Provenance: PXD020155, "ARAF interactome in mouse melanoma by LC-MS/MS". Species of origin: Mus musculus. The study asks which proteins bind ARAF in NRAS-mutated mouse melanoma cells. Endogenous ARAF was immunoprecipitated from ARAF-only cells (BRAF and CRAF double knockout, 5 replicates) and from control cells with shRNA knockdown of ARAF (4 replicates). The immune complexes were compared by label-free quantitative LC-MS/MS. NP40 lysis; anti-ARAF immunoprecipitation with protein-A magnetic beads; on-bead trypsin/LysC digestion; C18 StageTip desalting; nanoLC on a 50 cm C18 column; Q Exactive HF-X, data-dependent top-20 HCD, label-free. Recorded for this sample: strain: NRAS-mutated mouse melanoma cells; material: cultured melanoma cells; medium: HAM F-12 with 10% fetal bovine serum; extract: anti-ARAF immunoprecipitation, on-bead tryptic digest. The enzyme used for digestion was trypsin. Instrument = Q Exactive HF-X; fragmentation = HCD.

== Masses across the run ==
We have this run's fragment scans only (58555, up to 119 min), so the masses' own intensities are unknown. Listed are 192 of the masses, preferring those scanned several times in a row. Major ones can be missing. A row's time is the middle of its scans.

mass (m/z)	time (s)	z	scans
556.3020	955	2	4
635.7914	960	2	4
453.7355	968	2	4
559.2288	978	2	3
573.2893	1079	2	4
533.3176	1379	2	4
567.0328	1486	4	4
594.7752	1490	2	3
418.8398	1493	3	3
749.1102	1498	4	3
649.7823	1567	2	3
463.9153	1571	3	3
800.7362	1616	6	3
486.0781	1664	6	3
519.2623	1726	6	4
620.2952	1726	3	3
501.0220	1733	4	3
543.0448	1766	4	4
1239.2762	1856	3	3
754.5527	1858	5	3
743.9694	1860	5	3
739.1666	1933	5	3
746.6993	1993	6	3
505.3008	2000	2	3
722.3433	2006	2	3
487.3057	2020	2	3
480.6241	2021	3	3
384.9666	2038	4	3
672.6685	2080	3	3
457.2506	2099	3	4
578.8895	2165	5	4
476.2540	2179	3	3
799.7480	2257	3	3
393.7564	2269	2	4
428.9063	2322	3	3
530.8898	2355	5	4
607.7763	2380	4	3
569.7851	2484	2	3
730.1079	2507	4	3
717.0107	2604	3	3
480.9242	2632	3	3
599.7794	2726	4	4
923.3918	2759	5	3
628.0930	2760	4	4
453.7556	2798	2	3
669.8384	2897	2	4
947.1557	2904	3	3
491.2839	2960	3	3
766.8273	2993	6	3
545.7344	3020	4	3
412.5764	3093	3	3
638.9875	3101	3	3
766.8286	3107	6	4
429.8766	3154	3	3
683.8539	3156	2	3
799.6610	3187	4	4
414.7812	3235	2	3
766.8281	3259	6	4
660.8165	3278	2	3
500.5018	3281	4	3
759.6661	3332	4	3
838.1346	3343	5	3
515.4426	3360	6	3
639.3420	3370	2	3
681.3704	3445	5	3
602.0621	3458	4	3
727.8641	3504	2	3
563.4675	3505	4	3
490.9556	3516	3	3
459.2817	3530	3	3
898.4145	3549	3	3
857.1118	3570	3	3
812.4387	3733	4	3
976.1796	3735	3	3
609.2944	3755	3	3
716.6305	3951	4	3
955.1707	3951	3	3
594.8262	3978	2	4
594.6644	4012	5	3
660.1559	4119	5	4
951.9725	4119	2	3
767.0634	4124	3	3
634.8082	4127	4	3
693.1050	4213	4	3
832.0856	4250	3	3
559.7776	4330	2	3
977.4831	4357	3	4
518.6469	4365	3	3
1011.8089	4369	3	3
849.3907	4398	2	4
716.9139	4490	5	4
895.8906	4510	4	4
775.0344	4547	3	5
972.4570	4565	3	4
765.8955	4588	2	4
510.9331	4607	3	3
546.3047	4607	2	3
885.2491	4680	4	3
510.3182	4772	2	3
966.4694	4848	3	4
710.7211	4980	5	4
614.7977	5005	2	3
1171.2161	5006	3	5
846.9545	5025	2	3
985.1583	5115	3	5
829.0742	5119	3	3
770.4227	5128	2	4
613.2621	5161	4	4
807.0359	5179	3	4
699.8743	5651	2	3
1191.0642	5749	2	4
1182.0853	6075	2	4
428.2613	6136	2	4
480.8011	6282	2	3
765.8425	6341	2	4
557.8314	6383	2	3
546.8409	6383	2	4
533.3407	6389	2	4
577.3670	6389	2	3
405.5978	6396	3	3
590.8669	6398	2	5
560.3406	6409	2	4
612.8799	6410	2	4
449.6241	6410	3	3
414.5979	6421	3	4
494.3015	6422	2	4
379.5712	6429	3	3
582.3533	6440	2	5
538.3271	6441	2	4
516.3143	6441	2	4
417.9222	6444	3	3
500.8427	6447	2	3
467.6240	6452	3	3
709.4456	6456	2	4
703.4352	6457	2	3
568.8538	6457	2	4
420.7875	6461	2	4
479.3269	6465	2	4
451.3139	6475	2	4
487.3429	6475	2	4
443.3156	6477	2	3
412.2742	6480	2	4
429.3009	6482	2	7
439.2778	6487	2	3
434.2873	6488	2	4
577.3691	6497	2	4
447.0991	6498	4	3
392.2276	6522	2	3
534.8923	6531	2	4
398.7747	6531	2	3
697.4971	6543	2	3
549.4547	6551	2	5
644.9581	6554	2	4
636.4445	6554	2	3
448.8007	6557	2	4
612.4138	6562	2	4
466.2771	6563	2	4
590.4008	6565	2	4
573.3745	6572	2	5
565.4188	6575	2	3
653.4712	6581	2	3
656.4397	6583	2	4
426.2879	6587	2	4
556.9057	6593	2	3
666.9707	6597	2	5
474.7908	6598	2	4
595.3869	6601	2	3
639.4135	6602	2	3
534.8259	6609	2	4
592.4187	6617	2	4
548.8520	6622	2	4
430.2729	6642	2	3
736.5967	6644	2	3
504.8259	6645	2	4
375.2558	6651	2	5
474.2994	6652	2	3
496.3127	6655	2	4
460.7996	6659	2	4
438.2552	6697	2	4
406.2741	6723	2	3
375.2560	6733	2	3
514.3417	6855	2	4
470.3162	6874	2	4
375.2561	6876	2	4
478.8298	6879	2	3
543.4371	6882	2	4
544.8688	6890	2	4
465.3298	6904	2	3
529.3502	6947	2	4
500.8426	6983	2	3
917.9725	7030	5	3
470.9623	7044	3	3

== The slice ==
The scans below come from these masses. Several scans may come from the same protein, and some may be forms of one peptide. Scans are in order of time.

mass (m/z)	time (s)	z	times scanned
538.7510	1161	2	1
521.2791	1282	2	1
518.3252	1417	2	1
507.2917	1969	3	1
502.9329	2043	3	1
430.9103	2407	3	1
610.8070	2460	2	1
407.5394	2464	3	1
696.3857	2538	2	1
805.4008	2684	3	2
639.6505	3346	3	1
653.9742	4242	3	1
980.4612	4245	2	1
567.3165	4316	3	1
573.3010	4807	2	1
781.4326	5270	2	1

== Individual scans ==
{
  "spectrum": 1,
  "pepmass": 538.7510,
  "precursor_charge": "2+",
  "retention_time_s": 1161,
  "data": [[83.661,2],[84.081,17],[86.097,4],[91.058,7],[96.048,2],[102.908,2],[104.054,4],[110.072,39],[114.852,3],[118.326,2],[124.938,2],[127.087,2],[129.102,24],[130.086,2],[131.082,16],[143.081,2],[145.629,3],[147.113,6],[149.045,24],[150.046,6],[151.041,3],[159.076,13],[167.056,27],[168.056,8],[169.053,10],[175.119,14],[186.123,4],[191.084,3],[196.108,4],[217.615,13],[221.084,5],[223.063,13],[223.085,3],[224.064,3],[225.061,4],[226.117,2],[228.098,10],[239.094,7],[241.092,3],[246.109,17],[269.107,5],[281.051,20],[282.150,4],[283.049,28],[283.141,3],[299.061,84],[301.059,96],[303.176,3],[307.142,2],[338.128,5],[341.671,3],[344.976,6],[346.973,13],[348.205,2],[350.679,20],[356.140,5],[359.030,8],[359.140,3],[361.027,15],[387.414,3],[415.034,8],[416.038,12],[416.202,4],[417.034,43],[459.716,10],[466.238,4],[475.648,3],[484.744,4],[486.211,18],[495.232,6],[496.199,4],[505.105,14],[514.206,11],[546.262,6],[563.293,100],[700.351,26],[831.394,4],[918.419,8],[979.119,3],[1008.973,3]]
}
Assigned peaks:
175.12 y1
303.18 y2
466.24 y3
563.29 y4
282.15 y4(2+)
700.35 y5
350.68 y5(2+)
831.39 y6
416.20 y6(2+)
918.42 y7
459.72 y7(2+)
495.23 y8(2+)
159.08 b2
246.11 b3
514.21 b5
546.26 y4-NH3
228.10 b3-H2O
359.14 b4-H2O
496.20 b5-H2O
131.08 a2
486.21 a5
338.13 int(SMH-H2O)
356.14 int(SMH)
104.05 M immonium
110.07 H immonium
Candidate peptides:
  SASMHPYQR [99%]
Source protein: Mediator of RNA polymerase II transcription subunit 8 (Med8, Q9D7W5)

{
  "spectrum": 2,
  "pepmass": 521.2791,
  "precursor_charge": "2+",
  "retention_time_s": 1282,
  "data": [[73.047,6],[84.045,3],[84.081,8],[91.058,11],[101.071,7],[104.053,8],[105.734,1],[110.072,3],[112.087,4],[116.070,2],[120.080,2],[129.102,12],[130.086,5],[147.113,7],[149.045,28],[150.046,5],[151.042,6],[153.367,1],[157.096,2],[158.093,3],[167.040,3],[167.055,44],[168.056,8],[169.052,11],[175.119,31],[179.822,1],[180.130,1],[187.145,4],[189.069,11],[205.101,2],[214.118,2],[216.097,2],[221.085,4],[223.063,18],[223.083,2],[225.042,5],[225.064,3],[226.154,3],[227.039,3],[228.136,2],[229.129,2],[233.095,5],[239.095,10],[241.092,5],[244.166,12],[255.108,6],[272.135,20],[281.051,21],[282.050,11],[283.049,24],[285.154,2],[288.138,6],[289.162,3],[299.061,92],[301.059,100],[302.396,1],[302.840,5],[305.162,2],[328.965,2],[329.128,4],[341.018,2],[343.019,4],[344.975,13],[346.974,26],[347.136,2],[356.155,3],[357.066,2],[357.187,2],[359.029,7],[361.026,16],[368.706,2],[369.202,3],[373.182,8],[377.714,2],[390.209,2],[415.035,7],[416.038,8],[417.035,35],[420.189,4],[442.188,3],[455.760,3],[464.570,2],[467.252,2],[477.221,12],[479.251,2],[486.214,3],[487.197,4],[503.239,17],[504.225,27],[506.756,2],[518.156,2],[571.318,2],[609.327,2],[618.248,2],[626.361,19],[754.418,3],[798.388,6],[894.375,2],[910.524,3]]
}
Assigned peaks:
147.11 y1
244.17 y2
626.36 y5
754.42 y6
377.71 y6(2+)
910.52 y8
455.76 y8(2+)
189.07 b2
288.14 b3
798.39 b7
129.10 y1-H2O
130.09 y1-NH3
226.15 y2-H2O
609.33 y5-NH3
368.71 y6-H2O(2+)
369.20 y6-NH3(2+)
84.05 E-H2O immonium
84.08 K-NH3 immonium
101.07 Q immonium
104.05 M immonium
112.09 R-NH3 immonium
Candidate peptides:
  MGVQPREPK [90%]
Source protein: Tectonin beta-propeller repeat-containing protein 1 (Tecpr1, Q80VP0)

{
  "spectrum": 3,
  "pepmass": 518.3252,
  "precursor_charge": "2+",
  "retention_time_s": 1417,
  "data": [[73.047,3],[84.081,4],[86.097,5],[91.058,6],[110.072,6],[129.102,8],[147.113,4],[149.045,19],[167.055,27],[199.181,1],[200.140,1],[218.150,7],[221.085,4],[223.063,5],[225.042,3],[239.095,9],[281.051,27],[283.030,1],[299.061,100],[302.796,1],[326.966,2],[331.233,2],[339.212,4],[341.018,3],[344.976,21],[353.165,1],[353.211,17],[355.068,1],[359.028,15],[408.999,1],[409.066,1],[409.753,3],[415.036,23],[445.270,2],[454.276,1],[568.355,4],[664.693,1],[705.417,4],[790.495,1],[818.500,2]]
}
Assigned peaks:
147.11 y1
218.15 y2
331.23 y3
568.36 b5
705.42 b6
353.21 b6(2+)
818.50 b7
409.75 b7(2+)
445.27 b8(2+)
129.10 y1-H2O
200.14 y2-H2O
84.08 K-NH3 immonium
86.10 L/I immonium
110.07 H immonium
Candidate peptides:
  NRALLHIAK [98%]
Source protein: Mediator of RNA polymerase II transcription subunit 24 (Med24, Q99K74)

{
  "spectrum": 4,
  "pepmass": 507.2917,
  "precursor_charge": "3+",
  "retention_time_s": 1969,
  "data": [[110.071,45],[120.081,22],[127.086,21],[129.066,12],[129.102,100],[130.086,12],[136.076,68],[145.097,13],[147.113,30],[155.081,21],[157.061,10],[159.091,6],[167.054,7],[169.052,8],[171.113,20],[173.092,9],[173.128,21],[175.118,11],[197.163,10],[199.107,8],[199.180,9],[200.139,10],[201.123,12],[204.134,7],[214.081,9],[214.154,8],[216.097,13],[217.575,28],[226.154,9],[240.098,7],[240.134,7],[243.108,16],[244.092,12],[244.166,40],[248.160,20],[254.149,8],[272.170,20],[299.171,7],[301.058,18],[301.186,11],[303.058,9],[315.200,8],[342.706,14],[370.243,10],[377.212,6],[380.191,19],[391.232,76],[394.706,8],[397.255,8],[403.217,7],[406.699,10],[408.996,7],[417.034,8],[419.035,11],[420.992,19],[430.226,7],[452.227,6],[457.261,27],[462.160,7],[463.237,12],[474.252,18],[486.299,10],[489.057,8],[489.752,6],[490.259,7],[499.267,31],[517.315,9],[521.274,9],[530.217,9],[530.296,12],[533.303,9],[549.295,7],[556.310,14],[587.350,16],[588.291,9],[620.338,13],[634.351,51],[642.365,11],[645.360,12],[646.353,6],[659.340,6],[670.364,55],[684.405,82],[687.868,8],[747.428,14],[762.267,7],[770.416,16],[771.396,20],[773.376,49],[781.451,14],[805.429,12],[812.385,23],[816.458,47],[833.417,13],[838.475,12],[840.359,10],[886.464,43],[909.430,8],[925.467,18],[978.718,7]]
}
Assigned peaks:
147.11 y1
248.16 y2
533.30 y4
634.35 y5
747.43 y6
370.24 b3
517.32 b4
129.10 y1-H2O
130.09 y1-NH3
687.87 y11-NH3(2+)
240.13 b2-NH3
120.08 b2-H2O(2+)
Candidate peptides:
  KQIFQQLTERTK [90%]
Source protein: Tectonin beta-propeller repeat-containing protein 1 (Tecpr1, Q80VP0)
Likely also present: SSGPPTTIPR, 2+, precursor 506.78. Ions: y1 175.12, y2 272.17, y4 486.30, y5 587.35, y6 684.41, y7 781.45, y8 838.48

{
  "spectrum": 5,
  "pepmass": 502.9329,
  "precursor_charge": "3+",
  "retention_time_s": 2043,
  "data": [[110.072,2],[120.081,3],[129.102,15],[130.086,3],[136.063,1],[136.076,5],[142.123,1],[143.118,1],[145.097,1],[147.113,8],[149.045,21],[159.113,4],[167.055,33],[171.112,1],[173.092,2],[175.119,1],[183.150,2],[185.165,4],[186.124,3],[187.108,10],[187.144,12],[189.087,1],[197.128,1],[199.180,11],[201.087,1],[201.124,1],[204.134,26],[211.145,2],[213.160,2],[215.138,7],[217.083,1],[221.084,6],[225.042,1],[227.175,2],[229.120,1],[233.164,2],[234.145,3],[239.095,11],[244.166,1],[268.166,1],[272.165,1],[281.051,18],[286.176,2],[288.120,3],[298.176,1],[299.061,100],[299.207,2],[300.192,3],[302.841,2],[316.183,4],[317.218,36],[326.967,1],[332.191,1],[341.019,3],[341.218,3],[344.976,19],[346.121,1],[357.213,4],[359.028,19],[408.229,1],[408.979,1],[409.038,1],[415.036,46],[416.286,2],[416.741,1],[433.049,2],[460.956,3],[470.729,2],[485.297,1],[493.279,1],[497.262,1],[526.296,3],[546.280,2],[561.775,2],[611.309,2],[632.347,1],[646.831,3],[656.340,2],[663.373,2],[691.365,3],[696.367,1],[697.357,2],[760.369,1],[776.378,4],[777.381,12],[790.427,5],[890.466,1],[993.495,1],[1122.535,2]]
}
Assigned peaks:
147.11 y1
234.15 y2
993.50 y9
497.26 y9(2+)
1122.54 y10
561.78 y10(2+)
611.31 y11(2+)
646.83 y12(2+)
697.36 y13(2+)
215.14 b2
286.18 b3
129.10 y1-H2O
130.09 y1-NH3
197.13 b2-H2O
268.17 b3-H2O
187.14 a2
Candidate peptides:
  LTAVEGSMKENISK [90%]
Source protein: Enhancer of mRNA-decapping protein 4 (Edc4, Q3UJB9)

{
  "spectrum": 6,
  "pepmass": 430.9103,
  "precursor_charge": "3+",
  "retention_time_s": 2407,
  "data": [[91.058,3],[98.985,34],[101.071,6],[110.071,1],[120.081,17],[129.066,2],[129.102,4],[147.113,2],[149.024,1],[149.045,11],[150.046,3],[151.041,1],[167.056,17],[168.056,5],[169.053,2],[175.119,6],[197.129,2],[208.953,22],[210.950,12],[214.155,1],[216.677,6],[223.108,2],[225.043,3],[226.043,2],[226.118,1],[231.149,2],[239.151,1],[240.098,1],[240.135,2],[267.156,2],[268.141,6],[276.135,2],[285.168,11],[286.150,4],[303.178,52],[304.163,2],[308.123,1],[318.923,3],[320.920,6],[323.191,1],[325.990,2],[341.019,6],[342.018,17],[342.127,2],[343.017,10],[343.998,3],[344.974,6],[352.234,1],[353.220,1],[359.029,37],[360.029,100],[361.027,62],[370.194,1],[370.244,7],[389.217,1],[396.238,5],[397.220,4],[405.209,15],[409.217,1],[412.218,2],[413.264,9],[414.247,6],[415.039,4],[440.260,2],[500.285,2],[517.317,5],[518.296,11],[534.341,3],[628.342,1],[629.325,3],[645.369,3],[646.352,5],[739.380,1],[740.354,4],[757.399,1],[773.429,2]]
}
Against scan 4, the neutral mass is about 229.14 Da lighter. Recurring here: scan 4's b3 and b4. Moved by the same mass: scan 4's y4 to 304.16 (y2 here), y5 to 405.21 (y3 here), y6 to 518.30 (y4 here).
Assigned peaks:
175.12 y1
304.16 y2
405.21 y3
518.30 y4
646.35 y5
370.24 b3
517.32 b4
645.37 b5
323.19 b5(2+)
773.43 b6
286.15 y2-H2O
629.33 y5-NH3
239.15 b2-H2O
240.14 b2-NH3
352.23 b3-H2O
353.22 b3-NH3
500.29 b4-NH3
628.34 b5-NH3
101.07 Q immonium
120.08 F immonium
Candidate peptides:
  KQIFQQLTER [90%]
Source protein: Tectonin beta-propeller repeat-containing protein 1 (Tecpr1, Q80VP0)

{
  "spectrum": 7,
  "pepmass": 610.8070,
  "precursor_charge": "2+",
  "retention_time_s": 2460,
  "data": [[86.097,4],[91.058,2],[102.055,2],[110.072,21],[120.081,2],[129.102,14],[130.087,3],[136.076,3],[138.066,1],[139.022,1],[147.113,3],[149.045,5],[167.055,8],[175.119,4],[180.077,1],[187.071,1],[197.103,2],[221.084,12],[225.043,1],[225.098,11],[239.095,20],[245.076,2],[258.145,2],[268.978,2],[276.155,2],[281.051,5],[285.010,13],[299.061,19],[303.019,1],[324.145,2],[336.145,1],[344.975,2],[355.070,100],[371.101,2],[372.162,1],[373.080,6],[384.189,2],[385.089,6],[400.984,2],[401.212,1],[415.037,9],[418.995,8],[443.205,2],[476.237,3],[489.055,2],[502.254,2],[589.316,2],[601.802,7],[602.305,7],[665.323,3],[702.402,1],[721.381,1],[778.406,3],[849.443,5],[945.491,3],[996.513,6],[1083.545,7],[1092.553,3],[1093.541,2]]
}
Assigned peaks:
175.12 y1
401.21 y3
502.25 y4
665.32 y5
778.41 y6
849.44 y7
996.51 y8
1083.55 y9
225.10 b2
372.16 b3
443.21 b4
384.19 y3-NH3
197.10 a2
601.80 precursor-H2O(2+)
86.10 L/I immonium
102.06 E immonium
110.07 H immonium
120.08 F immonium
136.08 Y immonium
602.31 precursor-H2O(2+)+i
Candidate peptides:
  HSFALYTPER [99%]
Source protein: Tectonin beta-propeller repeat-containing protein 1 (Tecpr1, Q80VP0)

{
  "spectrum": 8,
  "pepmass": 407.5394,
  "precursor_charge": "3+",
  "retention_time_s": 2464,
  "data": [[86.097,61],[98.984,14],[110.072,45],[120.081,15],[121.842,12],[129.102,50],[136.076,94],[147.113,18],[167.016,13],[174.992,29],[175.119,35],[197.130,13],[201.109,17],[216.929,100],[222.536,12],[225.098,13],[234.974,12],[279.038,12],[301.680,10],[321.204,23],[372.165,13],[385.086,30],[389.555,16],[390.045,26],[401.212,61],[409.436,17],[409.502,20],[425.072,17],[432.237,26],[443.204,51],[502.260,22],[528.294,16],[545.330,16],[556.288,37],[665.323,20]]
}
Same neutral mass as scan 7, in a different charge state and at about the same time. The peaks in common include scan 7's b2, b3, b4, y1, y3, y4 and y5.
Assigned peaks:
175.12 y1
401.21 y3
201.11 y3(2+)
502.26 y4
665.32 y5
225.10 b2
372.17 b3
443.20 b4
556.29 b5
528.29 a5
86.10 L/I immonium
110.07 H immonium
120.08 F immonium
136.08 Y immonium
Candidate peptides:
  HSFALYTPER [99%]
Source protein: Tectonin beta-propeller repeat-containing protein 1 (Tecpr1, Q80VP0)

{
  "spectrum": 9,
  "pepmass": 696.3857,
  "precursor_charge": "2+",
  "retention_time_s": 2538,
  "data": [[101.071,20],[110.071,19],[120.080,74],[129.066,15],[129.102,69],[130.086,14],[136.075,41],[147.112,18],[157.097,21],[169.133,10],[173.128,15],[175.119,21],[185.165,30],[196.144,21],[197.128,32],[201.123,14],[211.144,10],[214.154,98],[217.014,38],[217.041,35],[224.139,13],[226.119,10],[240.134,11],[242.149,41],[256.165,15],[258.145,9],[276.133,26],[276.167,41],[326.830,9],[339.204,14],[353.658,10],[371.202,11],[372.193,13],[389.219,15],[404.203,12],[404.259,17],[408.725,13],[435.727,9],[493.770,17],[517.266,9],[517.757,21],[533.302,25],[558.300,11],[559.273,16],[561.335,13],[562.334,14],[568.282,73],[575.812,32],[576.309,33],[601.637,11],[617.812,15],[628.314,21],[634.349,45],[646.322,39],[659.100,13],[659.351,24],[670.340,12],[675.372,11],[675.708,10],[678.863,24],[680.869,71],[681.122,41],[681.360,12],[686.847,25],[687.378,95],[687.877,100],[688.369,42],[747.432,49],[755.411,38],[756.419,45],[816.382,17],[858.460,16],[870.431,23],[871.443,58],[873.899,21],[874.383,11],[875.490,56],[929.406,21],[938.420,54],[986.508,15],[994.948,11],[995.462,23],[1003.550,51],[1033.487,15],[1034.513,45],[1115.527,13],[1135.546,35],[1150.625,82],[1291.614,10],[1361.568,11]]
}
Relative to scan 4, the neutral mass is about 128.10 Da lighter. Shared peaks include scan 4's y1, y4, y5 and y6. Moved by the same mass: that scan's b3 to 242.15 (b2 here), b4 to 389.22 (b3 here).
Assigned peaks:
147.11 y1
404.26 y3
533.30 y4
634.35 y5
747.43 y6
875.49 y7
1003.55 y8
1150.63 y9
575.81 y9(2+)
242.15 b2
389.22 b3
129.10 y1-H2O
130.09 y1-NH3
858.46 y7-NH3
493.77 y8-NH3(2+)
224.14 b2-H2O
371.20 b3-H2O
372.19 b3-NH3
101.07 a1
214.15 a2
687.38 precursor-H2O(2+)
120.08 F immonium
576.31 y9(2+)+i
687.88 precursor-H2O(2+)+i
Candidate peptides:
  QIFQQLTERTK [99%]
Source protein: Tectonin beta-propeller repeat-containing protein 1 (Tecpr1, Q80VP0)

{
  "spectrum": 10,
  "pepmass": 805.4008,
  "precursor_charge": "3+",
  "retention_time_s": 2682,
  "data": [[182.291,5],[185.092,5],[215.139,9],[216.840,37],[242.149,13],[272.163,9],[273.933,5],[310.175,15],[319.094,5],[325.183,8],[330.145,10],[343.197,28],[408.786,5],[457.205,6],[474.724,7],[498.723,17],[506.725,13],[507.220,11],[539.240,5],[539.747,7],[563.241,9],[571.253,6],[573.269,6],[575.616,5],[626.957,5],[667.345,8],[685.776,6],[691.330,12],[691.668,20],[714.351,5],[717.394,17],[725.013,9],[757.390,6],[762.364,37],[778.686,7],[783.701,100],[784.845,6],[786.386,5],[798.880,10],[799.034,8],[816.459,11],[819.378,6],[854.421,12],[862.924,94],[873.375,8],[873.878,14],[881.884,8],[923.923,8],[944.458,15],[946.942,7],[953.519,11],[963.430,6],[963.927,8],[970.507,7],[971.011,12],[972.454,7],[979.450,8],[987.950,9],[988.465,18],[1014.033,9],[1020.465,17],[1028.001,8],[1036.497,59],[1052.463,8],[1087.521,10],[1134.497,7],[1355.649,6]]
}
Assigned peaks:
717.39 y6
816.46 y7
953.52 y8
862.92 y15(2+)
944.46 y16(2+)
1036.50 y18(2+)
725.01 y19(3+)
242.15 b3
343.20 b4
854.42 y15-NH3(2+)
979.45 y17-NH3(2+)
1028.00 y18-NH3(2+)
325.18 b4-H2O
457.21 int(PQGSS)
Candidate peptides:
  AGITPSYPQGSSWEHVSNNVRK [90%]
Source protein: Tectonin beta-propeller repeat-containing protein 1 (Tecpr1, Q80VP0)

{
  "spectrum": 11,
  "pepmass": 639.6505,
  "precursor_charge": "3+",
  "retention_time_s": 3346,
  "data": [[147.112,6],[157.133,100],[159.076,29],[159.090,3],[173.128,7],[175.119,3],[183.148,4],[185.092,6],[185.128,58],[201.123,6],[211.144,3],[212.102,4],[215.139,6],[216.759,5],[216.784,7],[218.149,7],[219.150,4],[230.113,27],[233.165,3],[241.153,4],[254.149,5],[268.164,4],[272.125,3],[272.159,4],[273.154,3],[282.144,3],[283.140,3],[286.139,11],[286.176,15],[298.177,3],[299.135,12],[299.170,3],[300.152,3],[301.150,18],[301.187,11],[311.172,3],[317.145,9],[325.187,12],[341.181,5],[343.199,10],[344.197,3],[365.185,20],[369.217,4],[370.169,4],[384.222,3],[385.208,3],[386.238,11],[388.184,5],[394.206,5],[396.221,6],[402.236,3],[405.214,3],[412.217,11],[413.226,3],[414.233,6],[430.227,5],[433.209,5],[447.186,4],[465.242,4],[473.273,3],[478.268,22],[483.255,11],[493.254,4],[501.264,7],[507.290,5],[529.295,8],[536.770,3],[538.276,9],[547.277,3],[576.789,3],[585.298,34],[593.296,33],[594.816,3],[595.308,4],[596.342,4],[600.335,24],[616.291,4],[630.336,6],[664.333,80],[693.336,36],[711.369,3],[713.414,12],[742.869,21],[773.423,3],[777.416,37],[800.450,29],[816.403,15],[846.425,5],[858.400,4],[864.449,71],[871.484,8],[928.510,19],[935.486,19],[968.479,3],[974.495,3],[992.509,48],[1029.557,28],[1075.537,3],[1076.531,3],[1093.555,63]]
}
Assigned peaks:
175.12 y1
773.42 y6
493.25 y8(2+)
536.77 y9(2+)
585.30 y10(2+)
693.34 y12(2+)
742.87 y13(2+)
816.40 y14(2+)
286.14 b3
433.21 b4
968.48 y8-NH3
576.79 y10-NH3(2+)
405.21 a4
Candidate peptides:
  GDIFVSEPSPDLEARER [99%]
Source protein: Tectonin beta-propeller repeat-containing protein 1 (Tecpr1, Q80VP0)
Likely also present: AITGASLADIM(ox)AK, 2+, precursor 639.34. Ions: y1 147.11, b2 185.13, y2 218.15, b3 286.18, b4 343.20, y3 365.19, b5 414.23, y4 478.27, b6 501.26, y5 593.30, y6 664.33, y7 777.42, y8 864.45, y9 935.49, y10 992.51, y11 1093.56

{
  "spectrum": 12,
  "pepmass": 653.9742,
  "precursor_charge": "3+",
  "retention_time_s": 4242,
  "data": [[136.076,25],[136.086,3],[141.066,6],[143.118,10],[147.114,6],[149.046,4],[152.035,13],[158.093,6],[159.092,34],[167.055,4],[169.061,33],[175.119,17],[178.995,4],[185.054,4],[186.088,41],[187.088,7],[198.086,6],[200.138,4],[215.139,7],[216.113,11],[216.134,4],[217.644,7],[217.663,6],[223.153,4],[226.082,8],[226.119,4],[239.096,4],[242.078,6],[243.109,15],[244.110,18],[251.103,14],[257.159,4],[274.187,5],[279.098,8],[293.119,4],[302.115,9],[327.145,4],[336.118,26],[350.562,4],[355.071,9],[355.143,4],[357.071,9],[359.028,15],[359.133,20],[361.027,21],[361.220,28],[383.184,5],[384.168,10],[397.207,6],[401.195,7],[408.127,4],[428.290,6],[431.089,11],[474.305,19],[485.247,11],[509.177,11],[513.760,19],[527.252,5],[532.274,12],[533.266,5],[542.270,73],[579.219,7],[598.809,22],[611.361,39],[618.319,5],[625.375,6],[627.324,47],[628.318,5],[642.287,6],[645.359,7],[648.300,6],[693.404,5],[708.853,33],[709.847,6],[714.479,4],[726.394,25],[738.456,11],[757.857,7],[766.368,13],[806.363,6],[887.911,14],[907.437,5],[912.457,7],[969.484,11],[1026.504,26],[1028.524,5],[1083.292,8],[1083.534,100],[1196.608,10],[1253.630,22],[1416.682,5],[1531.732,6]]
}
Assigned peaks:
175.12 y1
274.19 y2
361.22 y3
474.31 y4
611.36 y5
726.39 y6
912.46 y7
969.48 y8
485.25 y8(2+)
1026.50 y9
513.76 y9(2+)
1083.53 y10
542.27 y10(2+)
1196.61 y11
598.81 y11(2+)
1253.63 y12
627.32 y12(2+)
1416.68 y13
708.85 y13(2+)
1531.73 y14
766.37 y14(2+)
887.91 y16(2+)
186.09 b2
243.11 b3
257.16 y2-NH3
533.27 y10-H2O(2+)
618.32 y12-H2O(2+)
757.86 y14-NH3(2+)
169.06 b2-NH3
226.08 b3-NH3
158.09 a2
648.30 precursor-NH3(3+)
216.11 int(GW-CO)
244.11 int(GW)
251.10 int(DY-CO)
279.10 int(DY)
302.12 int(WD)
336.12 int(DYG)
359.13 int(GWD)
136.08 Y immonium
159.09 W immonium
Candidate peptides:
  GQGWDYGIGGGWDHISVR [99%]
Source protein: Tectonin beta-propeller repeat-containing protein 1 (Tecpr1, Q80VP0)

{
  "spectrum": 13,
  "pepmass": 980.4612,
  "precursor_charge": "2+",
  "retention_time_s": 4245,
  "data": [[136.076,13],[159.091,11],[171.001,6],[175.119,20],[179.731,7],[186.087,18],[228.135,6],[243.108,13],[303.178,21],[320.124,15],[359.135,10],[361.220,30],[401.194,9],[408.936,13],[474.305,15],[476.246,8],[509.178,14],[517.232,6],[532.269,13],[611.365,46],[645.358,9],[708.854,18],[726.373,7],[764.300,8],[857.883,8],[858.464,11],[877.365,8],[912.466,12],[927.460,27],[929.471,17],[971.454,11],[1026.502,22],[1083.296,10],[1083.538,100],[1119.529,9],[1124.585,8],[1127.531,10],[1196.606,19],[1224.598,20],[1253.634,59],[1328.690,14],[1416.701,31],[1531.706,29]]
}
The same neutral mass as scan 12, at another charge and at about the same time. Recurring here: scan 12's y7, y9, y10, y11, y12, y13, y13(2+) and y14.
Assigned peaks:
175.12 y1
361.22 y3
474.31 y4
611.37 y5
912.47 y7
1026.50 y9
1083.54 y10
1196.61 y11
1253.63 y12
1416.70 y13
708.85 y13(2+)
1531.71 y14
186.09 b2
243.11 b3
764.30 b7
971.45 precursor-H2O(2+)
228.14 int(GIG)
359.14 int(GWD)
136.08 Y immonium
159.09 W immonium
Candidate peptides:
  GQGWDYGIGGGWDHISVR [99%]
Source protein: Tectonin beta-propeller repeat-containing protein 1 (Tecpr1, Q80VP0)

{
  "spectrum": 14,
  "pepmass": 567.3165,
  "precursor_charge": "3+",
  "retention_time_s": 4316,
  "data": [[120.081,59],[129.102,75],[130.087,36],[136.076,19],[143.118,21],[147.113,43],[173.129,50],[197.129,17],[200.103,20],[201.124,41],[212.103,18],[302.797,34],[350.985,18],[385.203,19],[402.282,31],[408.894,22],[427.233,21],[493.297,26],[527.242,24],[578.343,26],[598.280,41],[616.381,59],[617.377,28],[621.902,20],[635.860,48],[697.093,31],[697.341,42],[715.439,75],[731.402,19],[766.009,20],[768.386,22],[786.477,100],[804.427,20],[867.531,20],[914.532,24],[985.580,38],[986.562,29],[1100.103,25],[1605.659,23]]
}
Assigned peaks:
147.11 y1
402.28 y3
616.38 y5
715.44 y6
786.48 y7
914.53 y8
985.58 y9
493.30 y9(2+)
578.34 y11(2+)
635.86 y12(2+)
129.10 y1-H2O
130.09 y1-NH3
212.10 b2-H2O
527.24 b5-H2O
598.28 b6-H2O
697.34 b7-H2O
768.39 b8-H2O
173.13 int(SL-CO)
200.10 int(AQ)
201.12 int(SL)
Candidate peptides:
  QTSLDAVAQAVVDRVK [99%]
Source protein: TGF-beta-activated kinase 1 and MAP3K7-binding protein 1 (Tab1, Q8CF89)

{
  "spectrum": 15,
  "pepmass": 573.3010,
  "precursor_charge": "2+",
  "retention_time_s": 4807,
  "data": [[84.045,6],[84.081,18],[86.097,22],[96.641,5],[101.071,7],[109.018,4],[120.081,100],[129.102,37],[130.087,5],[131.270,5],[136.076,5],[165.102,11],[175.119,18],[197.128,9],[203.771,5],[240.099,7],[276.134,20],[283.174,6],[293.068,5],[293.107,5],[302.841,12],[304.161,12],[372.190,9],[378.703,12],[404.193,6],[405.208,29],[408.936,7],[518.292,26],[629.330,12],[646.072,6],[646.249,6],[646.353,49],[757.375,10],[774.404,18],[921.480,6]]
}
Relative to scan 6, this peptide measures about 145.12 Da lighter. Recurring here: that scan's y1, y2, y3, y4 and y5. Shifted by that mass: that scan's b4 to 372.19 (b3 here).
Assigned peaks:
175.12 y1
304.16 y2
405.21 y3
518.29 y4
646.35 y5
774.40 y6
921.48 y7
372.19 b3
629.33 y5-NH3
757.38 y6-NH3
378.70 y6-H2O(2+)
84.05 a1
197.13 a2
276.13 int(FQ)
404.19 int(FQQ)
86.10 L/I immonium
101.07 Q immonium
120.08 F immonium
Candidate peptides:
  (pyro)-QIFQQLTER [99%]
Source protein: Tectonin beta-propeller repeat-containing protein 1 (Tecpr1, Q80VP0)

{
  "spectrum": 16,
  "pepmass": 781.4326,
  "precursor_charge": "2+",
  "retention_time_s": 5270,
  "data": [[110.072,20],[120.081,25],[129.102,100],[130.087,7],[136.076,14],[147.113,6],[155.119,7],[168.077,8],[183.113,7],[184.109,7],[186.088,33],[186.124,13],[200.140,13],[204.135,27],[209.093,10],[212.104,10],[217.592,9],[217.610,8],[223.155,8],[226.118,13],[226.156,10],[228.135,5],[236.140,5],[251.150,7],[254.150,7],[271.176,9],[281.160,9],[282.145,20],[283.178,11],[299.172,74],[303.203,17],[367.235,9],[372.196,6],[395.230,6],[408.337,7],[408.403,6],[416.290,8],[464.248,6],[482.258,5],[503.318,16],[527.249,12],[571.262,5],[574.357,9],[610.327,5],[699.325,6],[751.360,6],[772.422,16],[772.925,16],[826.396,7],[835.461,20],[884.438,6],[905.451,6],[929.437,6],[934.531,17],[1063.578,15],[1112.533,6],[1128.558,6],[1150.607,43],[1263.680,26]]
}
Assigned peaks:
147.11 y1
204.14 y2
303.20 y3
416.29 y4
503.32 y5
574.36 y6
835.46 y8
934.53 y9
1063.58 y10
1150.61 y11
1263.68 y12
186.09 b2
299.17 b3
129.10 y1-H2O
130.09 y1-NH3
186.12 y2-H2O
168.08 b2-H2O
281.16 b3-H2O
282.15 b3-NH3
395.23 b4-NH3
482.26 b5-NH3
610.33 b6-H2O
1128.56 b11-H2O
271.18 a3
772.42 precursor-H2O(2+)
772.93 precursor-NH3(2+)
120.08 F immonium
Candidate peptides:
  QGLLSEVNFASLVGK [99%]
Source protein: Mediator of RNA polymerase II transcription subunit 24 (Med24, Q99K74)

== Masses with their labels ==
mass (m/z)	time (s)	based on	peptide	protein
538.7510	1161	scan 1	SASMHPYQR	Med8
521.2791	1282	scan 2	MGVQPREPK	Tecpr1
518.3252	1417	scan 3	NRALLHIAK	Med24
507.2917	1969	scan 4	KQIFQQLTERTK	Tecpr1
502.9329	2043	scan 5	LTAVEGSMKENISK	Edc4
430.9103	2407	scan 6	KQIFQQLTER	Tecpr1
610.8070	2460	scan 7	HSFALYTPER	Tecpr1
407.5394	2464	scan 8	HSFALYTPER	Tecpr1
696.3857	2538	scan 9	QIFQQLTERTK	Tecpr1
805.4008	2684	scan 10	AGITPSYPQGSSWEHVSNNVRK	Tecpr1
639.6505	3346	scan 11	GDIFVSEPSPDLEARER	Tecpr1
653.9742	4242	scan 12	GQGWDYGIGGGWDHISVR	Tecpr1
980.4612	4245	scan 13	GQGWDYGIGGGWDHISVR	Tecpr1
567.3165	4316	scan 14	QTSLDAVAQAVVDRVK	Tab1
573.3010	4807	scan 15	(pyro)-QIFQQLTER	Tecpr1
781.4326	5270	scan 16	QGLLSEVNFASLVGK	Med24

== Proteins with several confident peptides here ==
- Scans 2, 4, 6, 7, 8, 9, 10, 11, 12, 13 and 15: 9 peptides of Tectonin beta-propeller repeat-containing protein 1 (Tecpr1, Q80VP0). These scans cover residues 585-596, 684-693, 743-759, 1064-1085 and 1116-1142 of its 1166 residues.
- Scans 3 and 16: 2 peptides of Mediator of RNA polymerase II transcription subunit 24 (Med24, Q99K74). These scans cover residues 174-182 and 370-384 of its 987 residues.